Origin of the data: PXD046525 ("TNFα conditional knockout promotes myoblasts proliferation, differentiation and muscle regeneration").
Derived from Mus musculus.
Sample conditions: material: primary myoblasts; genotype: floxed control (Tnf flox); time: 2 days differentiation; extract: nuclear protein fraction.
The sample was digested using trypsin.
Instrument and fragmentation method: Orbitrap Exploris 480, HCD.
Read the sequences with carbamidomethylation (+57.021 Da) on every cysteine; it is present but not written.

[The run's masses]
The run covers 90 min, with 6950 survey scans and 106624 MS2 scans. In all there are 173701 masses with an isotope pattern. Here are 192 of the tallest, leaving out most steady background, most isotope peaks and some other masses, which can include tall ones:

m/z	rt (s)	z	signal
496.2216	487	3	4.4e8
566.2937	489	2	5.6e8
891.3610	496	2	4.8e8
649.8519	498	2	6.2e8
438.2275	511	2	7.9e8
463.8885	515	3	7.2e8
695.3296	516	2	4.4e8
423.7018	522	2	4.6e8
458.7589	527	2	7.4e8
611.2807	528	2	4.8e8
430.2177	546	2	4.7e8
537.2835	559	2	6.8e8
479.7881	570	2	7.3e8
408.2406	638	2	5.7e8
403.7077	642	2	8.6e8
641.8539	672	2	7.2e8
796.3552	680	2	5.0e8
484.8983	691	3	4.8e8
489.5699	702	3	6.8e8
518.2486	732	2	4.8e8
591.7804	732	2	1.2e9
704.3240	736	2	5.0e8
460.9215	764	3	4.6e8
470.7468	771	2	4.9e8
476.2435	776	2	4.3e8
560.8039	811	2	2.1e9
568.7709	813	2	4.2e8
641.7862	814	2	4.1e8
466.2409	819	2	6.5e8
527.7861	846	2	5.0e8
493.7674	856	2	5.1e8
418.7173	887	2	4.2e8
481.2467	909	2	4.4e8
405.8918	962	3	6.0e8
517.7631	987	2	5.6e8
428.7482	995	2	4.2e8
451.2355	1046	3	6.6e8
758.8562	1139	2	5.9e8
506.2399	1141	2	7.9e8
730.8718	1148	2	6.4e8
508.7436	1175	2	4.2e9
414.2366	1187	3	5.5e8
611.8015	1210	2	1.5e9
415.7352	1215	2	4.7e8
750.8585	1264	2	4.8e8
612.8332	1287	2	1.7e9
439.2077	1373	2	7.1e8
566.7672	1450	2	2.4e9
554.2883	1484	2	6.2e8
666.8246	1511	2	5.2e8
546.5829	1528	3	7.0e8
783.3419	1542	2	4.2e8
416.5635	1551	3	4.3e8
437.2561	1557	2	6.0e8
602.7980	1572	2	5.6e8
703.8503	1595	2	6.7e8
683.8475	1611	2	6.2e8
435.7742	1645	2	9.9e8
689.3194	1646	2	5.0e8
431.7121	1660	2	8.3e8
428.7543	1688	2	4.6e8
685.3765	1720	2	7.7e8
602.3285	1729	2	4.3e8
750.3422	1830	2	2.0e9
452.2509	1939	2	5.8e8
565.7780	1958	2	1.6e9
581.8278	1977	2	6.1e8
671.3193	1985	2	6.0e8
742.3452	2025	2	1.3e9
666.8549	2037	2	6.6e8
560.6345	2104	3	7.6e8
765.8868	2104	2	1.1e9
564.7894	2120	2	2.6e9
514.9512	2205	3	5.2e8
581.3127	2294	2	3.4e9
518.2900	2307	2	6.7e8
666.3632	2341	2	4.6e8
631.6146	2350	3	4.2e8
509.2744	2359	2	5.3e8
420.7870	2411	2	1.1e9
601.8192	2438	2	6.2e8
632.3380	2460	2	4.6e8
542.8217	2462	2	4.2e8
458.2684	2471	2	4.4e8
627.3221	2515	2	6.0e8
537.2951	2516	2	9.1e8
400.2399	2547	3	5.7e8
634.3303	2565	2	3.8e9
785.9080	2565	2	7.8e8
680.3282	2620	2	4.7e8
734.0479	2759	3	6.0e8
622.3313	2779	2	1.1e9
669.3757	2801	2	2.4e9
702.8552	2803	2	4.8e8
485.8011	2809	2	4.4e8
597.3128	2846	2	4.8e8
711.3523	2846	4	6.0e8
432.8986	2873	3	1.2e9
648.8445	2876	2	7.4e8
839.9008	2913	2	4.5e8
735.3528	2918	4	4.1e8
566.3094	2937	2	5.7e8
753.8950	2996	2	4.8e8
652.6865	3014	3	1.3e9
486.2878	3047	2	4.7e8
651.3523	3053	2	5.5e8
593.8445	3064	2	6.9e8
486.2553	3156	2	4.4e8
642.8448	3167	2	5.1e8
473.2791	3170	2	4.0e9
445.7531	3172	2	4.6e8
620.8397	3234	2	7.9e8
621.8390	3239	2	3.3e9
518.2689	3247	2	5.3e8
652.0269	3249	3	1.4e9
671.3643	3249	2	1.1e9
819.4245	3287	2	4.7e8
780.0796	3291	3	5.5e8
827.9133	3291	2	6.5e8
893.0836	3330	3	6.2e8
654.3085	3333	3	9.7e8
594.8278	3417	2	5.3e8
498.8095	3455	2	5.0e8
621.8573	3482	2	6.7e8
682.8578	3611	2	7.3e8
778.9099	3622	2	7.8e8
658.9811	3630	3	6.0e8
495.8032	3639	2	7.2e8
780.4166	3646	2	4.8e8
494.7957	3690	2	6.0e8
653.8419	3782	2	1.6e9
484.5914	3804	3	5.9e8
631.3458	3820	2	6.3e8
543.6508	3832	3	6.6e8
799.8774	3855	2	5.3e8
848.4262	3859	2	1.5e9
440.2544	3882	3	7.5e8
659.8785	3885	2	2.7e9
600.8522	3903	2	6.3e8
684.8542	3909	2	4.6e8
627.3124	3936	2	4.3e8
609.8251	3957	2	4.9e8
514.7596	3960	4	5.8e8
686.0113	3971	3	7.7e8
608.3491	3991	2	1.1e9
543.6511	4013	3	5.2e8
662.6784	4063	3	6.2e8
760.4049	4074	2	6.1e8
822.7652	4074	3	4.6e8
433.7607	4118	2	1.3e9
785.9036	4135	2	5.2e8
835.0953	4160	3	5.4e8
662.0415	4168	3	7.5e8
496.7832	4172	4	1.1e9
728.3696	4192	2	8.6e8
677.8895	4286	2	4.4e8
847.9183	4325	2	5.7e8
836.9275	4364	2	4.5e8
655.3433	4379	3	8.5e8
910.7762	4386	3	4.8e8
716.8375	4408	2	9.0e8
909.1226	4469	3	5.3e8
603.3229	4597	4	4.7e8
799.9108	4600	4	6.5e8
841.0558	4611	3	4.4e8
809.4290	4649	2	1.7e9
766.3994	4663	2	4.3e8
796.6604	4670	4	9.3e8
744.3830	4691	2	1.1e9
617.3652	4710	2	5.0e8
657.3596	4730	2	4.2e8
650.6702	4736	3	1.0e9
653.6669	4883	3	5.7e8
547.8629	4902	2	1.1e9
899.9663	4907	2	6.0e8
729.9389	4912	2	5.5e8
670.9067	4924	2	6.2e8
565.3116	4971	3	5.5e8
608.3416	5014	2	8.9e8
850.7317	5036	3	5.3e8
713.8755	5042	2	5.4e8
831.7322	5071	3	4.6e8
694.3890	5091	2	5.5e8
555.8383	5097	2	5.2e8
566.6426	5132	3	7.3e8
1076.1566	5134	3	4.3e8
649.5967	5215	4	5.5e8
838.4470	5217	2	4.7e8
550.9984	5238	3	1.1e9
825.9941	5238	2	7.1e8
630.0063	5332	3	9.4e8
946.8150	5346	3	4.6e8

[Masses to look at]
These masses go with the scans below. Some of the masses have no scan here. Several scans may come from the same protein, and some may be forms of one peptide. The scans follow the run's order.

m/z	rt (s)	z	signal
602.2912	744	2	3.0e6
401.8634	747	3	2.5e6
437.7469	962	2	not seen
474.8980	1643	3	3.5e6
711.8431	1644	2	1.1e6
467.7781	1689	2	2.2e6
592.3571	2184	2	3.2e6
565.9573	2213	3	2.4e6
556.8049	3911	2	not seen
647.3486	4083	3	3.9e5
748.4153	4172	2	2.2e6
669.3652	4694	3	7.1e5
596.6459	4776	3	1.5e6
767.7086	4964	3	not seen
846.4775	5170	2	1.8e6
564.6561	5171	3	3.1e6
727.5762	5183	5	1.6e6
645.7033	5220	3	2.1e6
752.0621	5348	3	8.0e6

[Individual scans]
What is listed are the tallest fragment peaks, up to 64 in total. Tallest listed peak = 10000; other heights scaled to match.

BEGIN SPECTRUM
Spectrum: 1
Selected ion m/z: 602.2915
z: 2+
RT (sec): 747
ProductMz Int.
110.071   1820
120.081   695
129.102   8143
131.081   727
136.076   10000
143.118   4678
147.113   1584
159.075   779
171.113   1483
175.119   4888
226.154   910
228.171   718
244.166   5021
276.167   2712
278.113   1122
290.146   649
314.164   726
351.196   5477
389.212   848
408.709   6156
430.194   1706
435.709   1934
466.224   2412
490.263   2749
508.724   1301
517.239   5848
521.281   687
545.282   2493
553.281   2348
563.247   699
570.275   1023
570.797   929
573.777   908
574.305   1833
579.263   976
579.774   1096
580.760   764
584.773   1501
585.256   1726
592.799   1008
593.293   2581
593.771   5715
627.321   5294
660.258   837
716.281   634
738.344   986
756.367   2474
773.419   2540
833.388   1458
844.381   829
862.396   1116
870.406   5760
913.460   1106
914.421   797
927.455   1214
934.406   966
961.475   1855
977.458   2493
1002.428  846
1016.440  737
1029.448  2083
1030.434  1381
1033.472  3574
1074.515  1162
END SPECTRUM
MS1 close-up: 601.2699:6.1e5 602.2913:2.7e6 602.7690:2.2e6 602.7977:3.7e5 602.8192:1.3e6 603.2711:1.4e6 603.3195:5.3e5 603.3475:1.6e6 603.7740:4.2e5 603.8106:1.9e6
Hits:
- GLYNEHTVDR - near certain
Protein: RNA demethylase ALKBH5 (Alkbh5, Q3TSG4)
Explained peaks:
110.071: H immonium
136.076: Y immonium
143.118: a2
171.113: b2
175.119: y1
278.113: YN internal
290.146: y2
314.164: y5++
389.212: y3
435.709: y7++
490.263: y4
508.724: y8-NH3++
517.239: y8++
573.777: y9++
593.293: p-H2O++
627.321: y5
756.367: y6
870.406: y7
1016.440: y8-NH3
1033.472: y8

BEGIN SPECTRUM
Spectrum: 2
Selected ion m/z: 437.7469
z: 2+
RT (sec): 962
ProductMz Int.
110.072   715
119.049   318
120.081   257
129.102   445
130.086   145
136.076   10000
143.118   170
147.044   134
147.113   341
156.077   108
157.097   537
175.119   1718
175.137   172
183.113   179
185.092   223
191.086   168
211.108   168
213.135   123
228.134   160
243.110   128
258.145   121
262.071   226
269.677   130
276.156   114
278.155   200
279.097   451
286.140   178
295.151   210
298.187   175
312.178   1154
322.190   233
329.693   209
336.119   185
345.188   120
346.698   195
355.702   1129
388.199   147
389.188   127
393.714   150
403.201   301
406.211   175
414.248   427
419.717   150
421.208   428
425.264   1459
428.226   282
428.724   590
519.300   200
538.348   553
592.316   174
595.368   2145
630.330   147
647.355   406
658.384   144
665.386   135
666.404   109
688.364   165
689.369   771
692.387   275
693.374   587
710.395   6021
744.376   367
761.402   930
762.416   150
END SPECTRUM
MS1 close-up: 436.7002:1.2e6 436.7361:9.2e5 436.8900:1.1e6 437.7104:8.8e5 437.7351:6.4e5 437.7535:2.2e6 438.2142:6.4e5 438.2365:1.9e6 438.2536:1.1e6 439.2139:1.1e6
Hits:
- INQIQMK - very likely
Protein: Cullin-4B (Cul4b, A2A432) (or a close relative)
Explained peaks:
129.102: y1-H2O
130.086: y1-NH3
147.113: y1
211.108: b2-NH3
228.134: b2
278.155: y2
388.199: y3-H2O
389.188: y3-NH3
406.211: y3
519.300: y4
630.330: y5-NH3
647.355: y5
744.376: y6-NH3
761.402: y6

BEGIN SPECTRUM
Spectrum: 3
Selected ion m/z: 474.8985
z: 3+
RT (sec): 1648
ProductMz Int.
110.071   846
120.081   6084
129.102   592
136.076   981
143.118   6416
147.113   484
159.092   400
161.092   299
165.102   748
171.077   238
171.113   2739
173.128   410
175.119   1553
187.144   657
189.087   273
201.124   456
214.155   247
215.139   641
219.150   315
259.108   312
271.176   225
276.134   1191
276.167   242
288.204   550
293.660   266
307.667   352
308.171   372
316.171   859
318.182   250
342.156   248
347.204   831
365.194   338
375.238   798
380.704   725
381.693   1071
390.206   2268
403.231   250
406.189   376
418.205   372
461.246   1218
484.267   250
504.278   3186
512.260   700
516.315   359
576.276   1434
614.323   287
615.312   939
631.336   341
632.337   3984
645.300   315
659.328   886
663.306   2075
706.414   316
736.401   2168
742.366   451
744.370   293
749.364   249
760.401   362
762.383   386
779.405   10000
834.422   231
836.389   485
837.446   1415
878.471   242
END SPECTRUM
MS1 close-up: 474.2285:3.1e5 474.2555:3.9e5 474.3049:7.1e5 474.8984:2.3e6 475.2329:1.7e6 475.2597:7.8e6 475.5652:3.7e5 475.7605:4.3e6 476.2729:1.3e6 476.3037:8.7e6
Hits:
- AVHGFFTSN[Deamidated]NATR - near certain
Protein: 26S proteasome non-ATPase regulatory subunit 3 (Psmd3, P14685)
Explained peaks:
110.071: H immonium
120.081: F immonium
143.118: a2
165.102: y3-H2O++
171.113: b2
175.119: y1
276.167: y2
308.171: b3
342.156: HGF internal
347.204: y3
365.194: b4
461.246: y4
484.267: a5
512.260: b5
576.276: y5
631.336: a6
645.300: y6-H2O
659.328: b6
663.306: y6
742.366: b7-H2O

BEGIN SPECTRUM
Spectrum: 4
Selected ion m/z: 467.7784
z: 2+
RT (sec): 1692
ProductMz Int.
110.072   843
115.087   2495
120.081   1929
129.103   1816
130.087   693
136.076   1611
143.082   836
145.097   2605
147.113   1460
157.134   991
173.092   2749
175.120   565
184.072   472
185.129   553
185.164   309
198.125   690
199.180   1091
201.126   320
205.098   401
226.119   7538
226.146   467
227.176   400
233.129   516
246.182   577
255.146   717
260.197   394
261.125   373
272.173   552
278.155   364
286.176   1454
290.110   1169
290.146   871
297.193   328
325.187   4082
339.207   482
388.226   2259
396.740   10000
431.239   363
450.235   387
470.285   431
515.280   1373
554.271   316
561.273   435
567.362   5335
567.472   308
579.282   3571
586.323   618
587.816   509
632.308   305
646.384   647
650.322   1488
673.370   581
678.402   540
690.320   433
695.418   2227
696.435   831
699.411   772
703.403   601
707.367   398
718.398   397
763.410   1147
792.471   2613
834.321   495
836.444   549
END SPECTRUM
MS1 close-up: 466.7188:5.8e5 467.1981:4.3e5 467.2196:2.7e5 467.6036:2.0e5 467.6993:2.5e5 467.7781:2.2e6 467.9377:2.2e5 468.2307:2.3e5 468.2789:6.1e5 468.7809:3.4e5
Hits:
- AAPQVPVPR - near certain
Protein: Gamma-tubulin complex component 2 (Tubgcp2, Q921G8)
Explained peaks:
115.087: a2
143.082: b2
175.120: y1
255.146: y2-NH3
272.173: y2
325.187: PQV internal
388.226: y7-NH3++
396.740: y7++
450.235: b5-NH3
567.362: y5
678.402: y6-NH3
695.418: y6
792.471: y7

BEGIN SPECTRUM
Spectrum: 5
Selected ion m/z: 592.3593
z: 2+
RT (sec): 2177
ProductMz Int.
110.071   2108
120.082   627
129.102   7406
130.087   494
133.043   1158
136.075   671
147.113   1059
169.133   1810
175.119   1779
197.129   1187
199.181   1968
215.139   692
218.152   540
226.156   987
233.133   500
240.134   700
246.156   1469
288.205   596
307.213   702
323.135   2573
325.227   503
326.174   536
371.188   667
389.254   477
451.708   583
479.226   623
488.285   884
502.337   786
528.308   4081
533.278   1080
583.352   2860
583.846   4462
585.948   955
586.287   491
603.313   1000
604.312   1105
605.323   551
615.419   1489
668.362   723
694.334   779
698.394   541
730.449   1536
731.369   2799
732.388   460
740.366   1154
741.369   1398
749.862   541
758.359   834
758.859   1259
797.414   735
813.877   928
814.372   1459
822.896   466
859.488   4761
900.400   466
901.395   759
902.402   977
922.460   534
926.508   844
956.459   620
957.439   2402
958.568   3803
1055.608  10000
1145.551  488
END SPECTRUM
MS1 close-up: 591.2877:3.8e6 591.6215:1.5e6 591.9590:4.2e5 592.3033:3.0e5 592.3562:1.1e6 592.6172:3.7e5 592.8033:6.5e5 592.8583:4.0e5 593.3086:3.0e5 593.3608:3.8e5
Hits:
- KPVEDIILTR - near certain
Protein: Gamma-tubulin complex component 2 (Tubgcp2, Q921G8)
Explained peaks:
169.133: PV-CO internal
175.119: y1
197.129: PV internal
215.139: LT internal
226.156: b2
307.213: b3-H2O
325.227: b3
326.174: PVE internal
389.254: y3
502.337: y4
528.308: y9++
583.352: p-H2O++
583.846: p-NH3++
615.419: y5
730.449: y6
859.488: y7
958.568: y8
1055.608: y9

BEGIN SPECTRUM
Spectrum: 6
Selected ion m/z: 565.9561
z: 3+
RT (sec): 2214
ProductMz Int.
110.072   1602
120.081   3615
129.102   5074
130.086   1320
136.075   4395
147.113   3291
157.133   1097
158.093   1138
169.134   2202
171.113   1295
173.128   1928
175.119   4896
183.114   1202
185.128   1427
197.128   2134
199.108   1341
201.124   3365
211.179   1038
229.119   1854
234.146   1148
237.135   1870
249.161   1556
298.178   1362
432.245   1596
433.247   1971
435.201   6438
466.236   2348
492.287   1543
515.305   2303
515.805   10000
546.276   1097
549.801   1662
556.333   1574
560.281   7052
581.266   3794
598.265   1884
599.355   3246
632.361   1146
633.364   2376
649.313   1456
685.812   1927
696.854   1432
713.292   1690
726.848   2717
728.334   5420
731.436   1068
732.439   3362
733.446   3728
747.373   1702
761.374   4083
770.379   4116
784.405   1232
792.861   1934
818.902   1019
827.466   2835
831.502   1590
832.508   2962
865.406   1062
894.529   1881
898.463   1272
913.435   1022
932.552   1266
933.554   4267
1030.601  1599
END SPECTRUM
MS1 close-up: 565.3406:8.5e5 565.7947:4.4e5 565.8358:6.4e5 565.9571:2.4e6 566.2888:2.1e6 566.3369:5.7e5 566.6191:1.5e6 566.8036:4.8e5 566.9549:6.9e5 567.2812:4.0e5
Hits:
- RIESLIDRDYMER - near certain
Protein: Cullin-4B (Cul4b, A2A432) (or a close relative)
Explained peaks:
136.075: Y immonium
158.093: y1-NH3
175.119: y1
435.201: y3
492.287: b8++
549.801: b9++
560.281: p-NH3+++
598.265: y4
599.355: b5
649.313: y10++
696.854: b11++
713.292: y5
761.374: b12++
770.379: y12++
827.466: b7

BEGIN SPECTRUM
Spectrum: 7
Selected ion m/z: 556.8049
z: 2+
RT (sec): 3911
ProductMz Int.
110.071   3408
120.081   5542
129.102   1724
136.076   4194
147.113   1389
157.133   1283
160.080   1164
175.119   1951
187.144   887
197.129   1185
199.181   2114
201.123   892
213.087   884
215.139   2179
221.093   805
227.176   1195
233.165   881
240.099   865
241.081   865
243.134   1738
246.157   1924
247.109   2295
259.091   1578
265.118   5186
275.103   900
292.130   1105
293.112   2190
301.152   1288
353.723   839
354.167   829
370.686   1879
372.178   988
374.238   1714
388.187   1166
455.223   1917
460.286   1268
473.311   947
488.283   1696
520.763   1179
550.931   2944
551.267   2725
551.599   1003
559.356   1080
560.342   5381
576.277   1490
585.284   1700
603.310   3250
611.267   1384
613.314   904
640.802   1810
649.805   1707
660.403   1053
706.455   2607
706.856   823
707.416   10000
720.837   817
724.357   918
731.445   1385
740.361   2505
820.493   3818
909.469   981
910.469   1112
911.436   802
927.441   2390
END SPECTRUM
Hits:
- EYLFSVNIK - near certain
Protein: Cap-specific mRNA (nucleoside-2'-O-)-methyltransferase 1 (Cmtr1, Q9DBC3)
Explained peaks:
120.081: F immonium
129.102: y1-H2O
136.076: Y immonium
147.113: y1
265.118: a2
275.103: b2-H2O
293.112: b2
301.152: SVN internal
374.238: y3
388.187: b3-H2O
473.311: y4
560.342: y5
707.416: y6
820.493: y7

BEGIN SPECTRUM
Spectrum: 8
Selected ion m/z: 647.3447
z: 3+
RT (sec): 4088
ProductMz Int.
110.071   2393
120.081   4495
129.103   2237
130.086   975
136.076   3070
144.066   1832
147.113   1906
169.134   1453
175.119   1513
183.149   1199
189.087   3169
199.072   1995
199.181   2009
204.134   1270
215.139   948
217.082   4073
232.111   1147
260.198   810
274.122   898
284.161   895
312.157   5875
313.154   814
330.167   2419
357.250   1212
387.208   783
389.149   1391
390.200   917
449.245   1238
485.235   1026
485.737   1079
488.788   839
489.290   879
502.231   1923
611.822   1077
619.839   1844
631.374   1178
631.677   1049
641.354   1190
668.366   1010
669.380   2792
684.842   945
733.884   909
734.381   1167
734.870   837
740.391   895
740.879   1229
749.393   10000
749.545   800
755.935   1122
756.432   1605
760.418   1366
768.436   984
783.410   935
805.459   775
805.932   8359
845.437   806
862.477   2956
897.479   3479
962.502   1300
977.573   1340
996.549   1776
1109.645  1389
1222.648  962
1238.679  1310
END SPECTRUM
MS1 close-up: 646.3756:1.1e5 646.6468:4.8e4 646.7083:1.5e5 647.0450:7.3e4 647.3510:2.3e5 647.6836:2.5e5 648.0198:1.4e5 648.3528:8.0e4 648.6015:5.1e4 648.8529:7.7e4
Hits:
- DTLLCVEIVHELKGEGK - near certain
Protein: Cap-specific mRNA (nucleoside-2'-O-)-methyltransferase 1 (Cmtr1, Q9DBC3)
Explained peaks:
110.071: H immonium
129.103: y1-H2O
130.086: y1-NH3
147.113: y1
189.087: a2
199.072: b2-H2O
204.134: y2
215.139: TL internal
217.082: b2
274.122: LC internal
312.157: b3-H2O
330.167: b3
387.208: LLC internal
389.149: CVE internal
390.200: y4
449.245: y8++
502.231: LCVE internal
619.839: y11++
631.374: y6
669.380: y12++
740.391: y13-H2O++
740.879: y13-NH3++
749.393: y13++
760.418: y7
805.932: y14++
862.477: y15++
897.479: y8
996.549: y9
1109.645: y10
1238.679: y11

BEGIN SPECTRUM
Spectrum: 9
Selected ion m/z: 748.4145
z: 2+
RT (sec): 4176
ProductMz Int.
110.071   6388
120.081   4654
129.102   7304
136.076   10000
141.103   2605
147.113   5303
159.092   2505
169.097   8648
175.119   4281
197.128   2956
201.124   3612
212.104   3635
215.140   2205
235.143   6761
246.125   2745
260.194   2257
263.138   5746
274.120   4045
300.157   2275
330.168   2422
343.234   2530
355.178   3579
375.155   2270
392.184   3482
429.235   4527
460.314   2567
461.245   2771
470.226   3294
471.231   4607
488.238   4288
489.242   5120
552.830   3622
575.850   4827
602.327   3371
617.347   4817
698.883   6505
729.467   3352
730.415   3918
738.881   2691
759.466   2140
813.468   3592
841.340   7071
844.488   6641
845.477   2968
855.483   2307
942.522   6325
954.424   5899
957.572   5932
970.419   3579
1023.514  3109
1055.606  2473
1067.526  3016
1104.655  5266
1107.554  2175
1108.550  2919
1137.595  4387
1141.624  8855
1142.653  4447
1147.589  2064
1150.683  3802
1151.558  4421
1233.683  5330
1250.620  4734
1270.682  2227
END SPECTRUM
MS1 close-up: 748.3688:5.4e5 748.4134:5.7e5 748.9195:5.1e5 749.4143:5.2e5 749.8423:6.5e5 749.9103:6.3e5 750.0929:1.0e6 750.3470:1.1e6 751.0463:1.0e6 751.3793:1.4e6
Hits:
- VYEFLDKLDVVR - near certain
Protein: 26S proteasome non-ATPase regulatory subunit 3 (Psmd3, P14685)
Explained peaks:
120.081: F immonium
136.076: Y immonium
175.119: y1
235.143: a2
263.138: b2
392.184: b3
552.830: y9++
617.347: y10++
698.883: y11++
729.467: y6
844.488: y7
957.572: y8
1104.655: y9
1233.683: y10

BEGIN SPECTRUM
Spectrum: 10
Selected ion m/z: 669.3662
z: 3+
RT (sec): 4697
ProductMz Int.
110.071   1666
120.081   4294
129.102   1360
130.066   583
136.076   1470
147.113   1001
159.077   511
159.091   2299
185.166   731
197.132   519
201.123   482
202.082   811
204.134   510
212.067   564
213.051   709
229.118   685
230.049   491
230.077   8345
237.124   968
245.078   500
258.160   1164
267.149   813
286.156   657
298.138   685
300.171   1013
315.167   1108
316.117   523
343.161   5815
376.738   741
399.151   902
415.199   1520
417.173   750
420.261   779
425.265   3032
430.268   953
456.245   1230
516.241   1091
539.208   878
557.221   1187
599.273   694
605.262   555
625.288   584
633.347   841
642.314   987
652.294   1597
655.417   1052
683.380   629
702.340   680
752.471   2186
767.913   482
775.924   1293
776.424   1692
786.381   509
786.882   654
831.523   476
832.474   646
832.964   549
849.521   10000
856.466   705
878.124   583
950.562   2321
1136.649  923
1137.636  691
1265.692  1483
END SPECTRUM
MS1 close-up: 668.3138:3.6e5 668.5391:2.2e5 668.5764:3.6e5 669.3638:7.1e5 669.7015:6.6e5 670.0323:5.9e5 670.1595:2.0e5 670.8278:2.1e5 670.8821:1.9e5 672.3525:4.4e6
Hits:
- DNLLWVEWTPPPKPVSK - near certain
Protein: Interleukin-6 receptor subunit beta (Il6st, Q00560)
Explained peaks:
129.102: y1-H2O
147.113: y1
159.091: W immonium
201.123: VE-CO internal
202.082: a2
212.067: b2-H2O
213.051: b2-NH3
229.118: VE internal
230.077: b2
258.160: WV-CO internal
286.156: WV internal
300.171: LW internal
315.167: a3
343.161: b3
376.738: y7++
415.199: WVE internal
420.261: PPPK internal
425.265: y8++
430.268: y4
456.245: b4
633.347: y11++
655.417: y6
752.471: y7
775.924: y13++
776.424: y13++ isotope
831.523: y8-H2O
832.474: y14++
849.521: y8
950.562: y9
1136.649: y10
1265.692: y11

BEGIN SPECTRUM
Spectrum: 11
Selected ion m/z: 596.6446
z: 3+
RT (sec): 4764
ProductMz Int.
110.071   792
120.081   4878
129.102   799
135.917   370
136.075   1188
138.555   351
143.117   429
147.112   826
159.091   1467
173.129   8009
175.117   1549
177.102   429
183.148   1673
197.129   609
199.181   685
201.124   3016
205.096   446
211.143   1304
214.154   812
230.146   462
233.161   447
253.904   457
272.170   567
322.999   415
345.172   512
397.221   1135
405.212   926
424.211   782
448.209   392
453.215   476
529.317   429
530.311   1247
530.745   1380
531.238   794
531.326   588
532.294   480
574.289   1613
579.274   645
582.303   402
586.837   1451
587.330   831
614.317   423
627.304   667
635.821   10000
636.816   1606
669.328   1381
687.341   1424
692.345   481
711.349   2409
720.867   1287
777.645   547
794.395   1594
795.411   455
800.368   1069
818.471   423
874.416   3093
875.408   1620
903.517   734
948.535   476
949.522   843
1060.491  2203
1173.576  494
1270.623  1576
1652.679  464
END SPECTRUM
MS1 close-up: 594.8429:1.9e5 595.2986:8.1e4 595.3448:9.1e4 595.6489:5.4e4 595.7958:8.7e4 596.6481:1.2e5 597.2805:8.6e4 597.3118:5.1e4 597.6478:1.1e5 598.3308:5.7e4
Hits:
- SLFGIPLWYHSQSPR - near certain
Protein: SUN domain-containing protein 2 (Sun2, Q8BJS4)
Explained peaks:
110.071: H immonium
120.081: F immonium
136.075: Y immonium
159.091: W immonium
173.129: a2
175.117: y1
177.102: FG-CO internal
183.148: IP-CO internal
201.124: b2
205.096: FG internal
211.143: IP internal
272.170: y2
397.221: PLW internal
405.212: b4
530.745: y8++
574.289: y5
627.304: y10-NH3++
635.821: y10++
692.345: y11++
711.349: y6
720.867: y12++
794.395: y13++
874.416: y7
1060.491: y8
1173.576: y9
1270.623: y10

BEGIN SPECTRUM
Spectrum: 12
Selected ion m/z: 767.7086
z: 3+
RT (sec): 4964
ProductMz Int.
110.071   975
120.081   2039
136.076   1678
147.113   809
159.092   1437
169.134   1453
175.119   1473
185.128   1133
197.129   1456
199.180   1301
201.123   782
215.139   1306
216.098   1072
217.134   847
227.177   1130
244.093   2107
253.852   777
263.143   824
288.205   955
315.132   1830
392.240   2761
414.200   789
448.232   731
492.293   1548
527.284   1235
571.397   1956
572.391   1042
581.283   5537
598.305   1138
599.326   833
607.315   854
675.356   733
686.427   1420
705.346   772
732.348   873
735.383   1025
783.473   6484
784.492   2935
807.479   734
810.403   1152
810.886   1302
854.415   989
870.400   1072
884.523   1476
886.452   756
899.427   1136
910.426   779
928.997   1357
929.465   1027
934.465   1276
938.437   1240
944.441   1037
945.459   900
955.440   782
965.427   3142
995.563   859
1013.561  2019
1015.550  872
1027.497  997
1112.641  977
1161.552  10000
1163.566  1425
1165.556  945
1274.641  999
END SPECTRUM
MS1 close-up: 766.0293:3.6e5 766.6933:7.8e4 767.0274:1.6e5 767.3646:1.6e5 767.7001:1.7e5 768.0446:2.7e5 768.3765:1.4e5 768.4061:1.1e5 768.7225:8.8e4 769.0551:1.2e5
Hits:
- NEAVLAWDQIPVDDQN[Deamidated]GFIR - near certain
Protein: Interleukin-6 receptor subunit beta (Il6st, Q00560)
Explained peaks:
120.081: F immonium
159.092: W immonium
175.119: y1
216.098: a2
244.093: b2
288.205: y2
315.132: b3
414.200: b4
492.293: y4
527.284: b5
581.283: y10++
607.315: y5
735.383: y6
899.427: b8
965.427: y8
1027.497: b9
1161.552: y10
1274.641: y11

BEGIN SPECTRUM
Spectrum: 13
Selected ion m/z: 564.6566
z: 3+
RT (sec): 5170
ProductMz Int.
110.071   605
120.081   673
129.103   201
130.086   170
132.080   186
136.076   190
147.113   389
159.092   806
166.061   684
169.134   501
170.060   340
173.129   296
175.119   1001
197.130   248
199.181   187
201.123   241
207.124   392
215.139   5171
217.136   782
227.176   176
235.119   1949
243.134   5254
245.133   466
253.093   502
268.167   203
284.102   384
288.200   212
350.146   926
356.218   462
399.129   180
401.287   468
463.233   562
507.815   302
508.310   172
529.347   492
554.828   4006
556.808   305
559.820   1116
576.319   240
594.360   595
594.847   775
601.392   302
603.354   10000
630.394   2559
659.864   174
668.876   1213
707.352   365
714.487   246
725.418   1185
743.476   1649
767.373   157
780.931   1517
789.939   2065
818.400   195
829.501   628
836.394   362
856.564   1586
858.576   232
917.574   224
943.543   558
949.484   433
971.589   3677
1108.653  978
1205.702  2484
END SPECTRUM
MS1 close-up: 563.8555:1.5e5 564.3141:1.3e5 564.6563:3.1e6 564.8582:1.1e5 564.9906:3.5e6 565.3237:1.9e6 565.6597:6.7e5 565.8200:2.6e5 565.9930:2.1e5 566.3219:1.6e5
Hits:
- IELMPHDLITQLLR - near certain
Protein: Gamma-tubulin complex component 2 (Tubgcp2, Q921G8)
Explained peaks:
110.071: H immonium
175.119: y1
199.181: LI-CO internal
207.124: PH-CO internal
215.139: a2
217.136: LM-CO internal
227.176: LI internal
235.119: PH internal
243.134: b2
245.133: LM internal
253.093: HD internal
288.200: y2
350.146: PHD internal
356.218: b3
401.287: y3
463.233: PHDL internal
529.347: y4
554.828: y9++
576.319: PHDLI internal
594.847: y10-NH3++
603.354: y10++
630.394: y5
659.864: y11-H2O++
668.876: y11++
725.418: y12++
743.476: y6
780.931: y13-H2O++
789.939: y13++
836.394: b7
856.564: y7
949.484: b8
971.589: y8
1108.653: y9
1205.702: y10

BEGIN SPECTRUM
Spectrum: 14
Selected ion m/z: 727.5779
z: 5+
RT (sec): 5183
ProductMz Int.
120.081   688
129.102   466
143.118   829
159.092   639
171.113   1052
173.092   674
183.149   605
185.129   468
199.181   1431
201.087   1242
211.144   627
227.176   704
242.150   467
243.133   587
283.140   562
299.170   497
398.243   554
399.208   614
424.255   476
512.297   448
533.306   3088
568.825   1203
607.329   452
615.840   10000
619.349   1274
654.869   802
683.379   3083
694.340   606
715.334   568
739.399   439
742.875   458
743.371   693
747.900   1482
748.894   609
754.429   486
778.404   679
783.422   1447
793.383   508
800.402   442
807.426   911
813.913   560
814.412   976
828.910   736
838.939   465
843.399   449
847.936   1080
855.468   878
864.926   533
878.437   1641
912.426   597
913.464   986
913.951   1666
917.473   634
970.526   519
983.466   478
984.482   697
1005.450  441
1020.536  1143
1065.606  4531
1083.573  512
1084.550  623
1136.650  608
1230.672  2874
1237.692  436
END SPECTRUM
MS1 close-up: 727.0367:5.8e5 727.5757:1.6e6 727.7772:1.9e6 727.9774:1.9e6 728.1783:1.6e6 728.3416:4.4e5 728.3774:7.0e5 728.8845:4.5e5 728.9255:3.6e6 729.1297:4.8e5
Hits:
- VAAGVLCELAQDKEAAEAIEAEGATAPLTELLHSR - near certain
Protein: Catenin beta-1 (Ctnnb1, Q02248)
Explained peaks:
143.118: a2
171.113: b2
173.092: AT internal
183.149: PL-CO internal
185.129: LA internal
199.181: LL-CO internal
201.087: EA internal
211.144: PL internal
227.176: LL internal
242.150: b3
243.133: EL internal
299.170: b4
398.243: b5
399.208: y3
512.297: y4
533.306: y9++
568.825: y10++
619.349: y11++
654.869: y12++
683.379: y13++
742.875: b14++
743.371: b14++ isotope
747.900: y14++
754.429: y6
778.404: b15++
783.422: y15++
800.402: b8
813.913: b16++
814.412: b16++ isotope
838.939: y16-H2O++
847.936: y16++
855.468: y7
878.437: b17++
913.951: b18++
1065.606: y9
1136.650: y10
1237.692: y11

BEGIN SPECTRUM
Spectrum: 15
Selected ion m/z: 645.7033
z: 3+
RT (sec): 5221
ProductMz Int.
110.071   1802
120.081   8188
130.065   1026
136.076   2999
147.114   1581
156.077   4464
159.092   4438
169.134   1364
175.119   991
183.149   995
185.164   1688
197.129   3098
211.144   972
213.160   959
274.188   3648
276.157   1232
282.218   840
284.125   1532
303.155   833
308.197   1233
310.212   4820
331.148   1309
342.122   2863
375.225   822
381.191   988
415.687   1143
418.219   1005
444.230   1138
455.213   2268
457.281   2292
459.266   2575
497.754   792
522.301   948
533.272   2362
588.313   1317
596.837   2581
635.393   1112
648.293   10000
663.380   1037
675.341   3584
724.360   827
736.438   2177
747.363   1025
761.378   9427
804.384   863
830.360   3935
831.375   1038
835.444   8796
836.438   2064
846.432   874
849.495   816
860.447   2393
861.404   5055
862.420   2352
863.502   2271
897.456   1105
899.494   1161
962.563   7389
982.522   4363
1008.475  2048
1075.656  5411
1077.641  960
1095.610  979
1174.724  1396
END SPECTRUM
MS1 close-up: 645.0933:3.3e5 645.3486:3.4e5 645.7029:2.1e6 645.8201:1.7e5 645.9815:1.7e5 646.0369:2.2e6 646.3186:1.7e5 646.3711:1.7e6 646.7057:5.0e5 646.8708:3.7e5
Hits:
- ISAIHILDVLVLN[Deamidated]GSDVR - near certain
Protein: Cap-specific mRNA (nucleoside-2'-O-)-methyltransferase 1 (Cmtr1, Q9DBC3)
Explained peaks:
110.071: H immonium
175.119: y1
274.188: y2
381.191: y7++
522.301: b5
533.272: y5
635.393: b6
648.293: y6
761.378: y7
860.447: y8
863.502: b8
962.563: b9
1075.656: b10
1174.724: b11

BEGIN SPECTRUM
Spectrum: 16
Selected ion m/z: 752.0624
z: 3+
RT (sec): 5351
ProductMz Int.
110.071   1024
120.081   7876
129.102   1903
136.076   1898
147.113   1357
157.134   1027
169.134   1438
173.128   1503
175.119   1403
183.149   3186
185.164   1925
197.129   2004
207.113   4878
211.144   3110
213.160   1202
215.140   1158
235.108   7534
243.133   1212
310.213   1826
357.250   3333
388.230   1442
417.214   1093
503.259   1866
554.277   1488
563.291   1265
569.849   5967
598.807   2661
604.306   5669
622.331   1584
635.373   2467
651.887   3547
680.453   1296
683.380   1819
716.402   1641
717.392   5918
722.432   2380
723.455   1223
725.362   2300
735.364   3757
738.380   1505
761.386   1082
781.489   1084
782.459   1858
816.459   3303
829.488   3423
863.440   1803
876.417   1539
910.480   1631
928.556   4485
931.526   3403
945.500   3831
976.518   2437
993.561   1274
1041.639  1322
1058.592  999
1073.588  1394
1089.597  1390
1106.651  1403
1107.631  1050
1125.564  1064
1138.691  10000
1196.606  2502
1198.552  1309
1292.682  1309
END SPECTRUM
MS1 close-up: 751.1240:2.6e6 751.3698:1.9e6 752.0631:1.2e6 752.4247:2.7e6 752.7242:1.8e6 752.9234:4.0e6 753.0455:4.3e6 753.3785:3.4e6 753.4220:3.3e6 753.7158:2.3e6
Hits:
- AAELFHQLSQALEVLTDAAAR - very likely
Protein: DnaJ homolog subfamily C member 17 (Dnajc17, Q91WT4)
Explained peaks:
110.071: H immonium
120.081: F immonium
175.119: y1
388.230: y4
503.259: y5
563.291: b10++
598.807: b11++
604.306: y6
717.392: y7
816.459: y8
910.480: b8
945.500: y9
1058.592: y10
1125.564: b10
1196.606: b11

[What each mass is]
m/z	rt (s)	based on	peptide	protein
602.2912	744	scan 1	GLYNEHTVDR	Alkbh5
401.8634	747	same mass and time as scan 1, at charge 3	GLYNEHTVDR	Alkbh5
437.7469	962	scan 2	INQIQMK	Cul4b (or a close relative)
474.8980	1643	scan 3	AVHGFFTSN[Deamidated]NATR	Psmd3
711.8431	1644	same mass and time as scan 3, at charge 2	AVHGFFTSN[Deamidated]NATR	Psmd3
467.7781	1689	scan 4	AAPQVPVPR	Tubgcp2
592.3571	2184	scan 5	KPVEDIILTR	Tubgcp2
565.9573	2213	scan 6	RIESLIDRDYMER	Cul4b (or a close relative)
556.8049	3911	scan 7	EYLFSVNIK	Cmtr1
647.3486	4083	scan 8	DTLLCVEIVHELKGEGK	Cmtr1
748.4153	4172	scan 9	VYEFLDKLDVVR	Psmd3
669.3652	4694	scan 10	DNLLWVEWTPPPKPVSK	Il6st
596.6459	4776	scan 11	SLFGIPLWYHSQSPR	Sun2
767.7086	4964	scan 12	NEAVLAWDQIPVDDQN[Deamidated]GFIR	Il6st
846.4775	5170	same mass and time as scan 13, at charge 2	IELMPHDLITQLLR	Tubgcp2
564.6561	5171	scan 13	IELMPHDLITQLLR	Tubgcp2
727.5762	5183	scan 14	VAAGVLCELAQDKEAAEAIEAEGATAPLTELLHSR	Ctnnb1
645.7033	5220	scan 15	ISAIHILDVLVLN[Deamidated]GSDVR	Cmtr1
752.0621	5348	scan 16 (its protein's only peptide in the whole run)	AAELFHQLSQALEVLTDAAAR	Dnajc17 (rests on one peptide)

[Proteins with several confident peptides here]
- Scans 2 and 6: 2 peptides of Cullin-4B (Cul4b, A2A432). These scans cover residues 880-886 and 946-958 of its 970 residues. Each could also come from a close relative.
- Scans 3 and 9: 2 peptides of 26S proteasome non-ATPase regulatory subunit 3 (Psmd3, P14685). These scans cover residues 112-124 and 213-224 of its 530 residues.
- Scans 4, 5 and 13: 3 peptides of Gamma-tubulin complex component 2 (Tubgcp2, Q921G8). These scans cover residues 541-550, 575-588 and 883-891 of its 905 residues.
- Scans 7, 8 and 15: 3 peptides of Cap-specific mRNA (nucleoside-2'-O-)-methyltransferase 1 (Cmtr1, Q9DBC3). These scans cover residues 457-465, 633-649 and 654-671 of its 837 residues.
- Scans 10 and 12: 2 peptides of Interleukin-6 receptor subunit beta (Il6st, Q00560). These scans cover residues 434-450 and 531-550 of its 917 residues.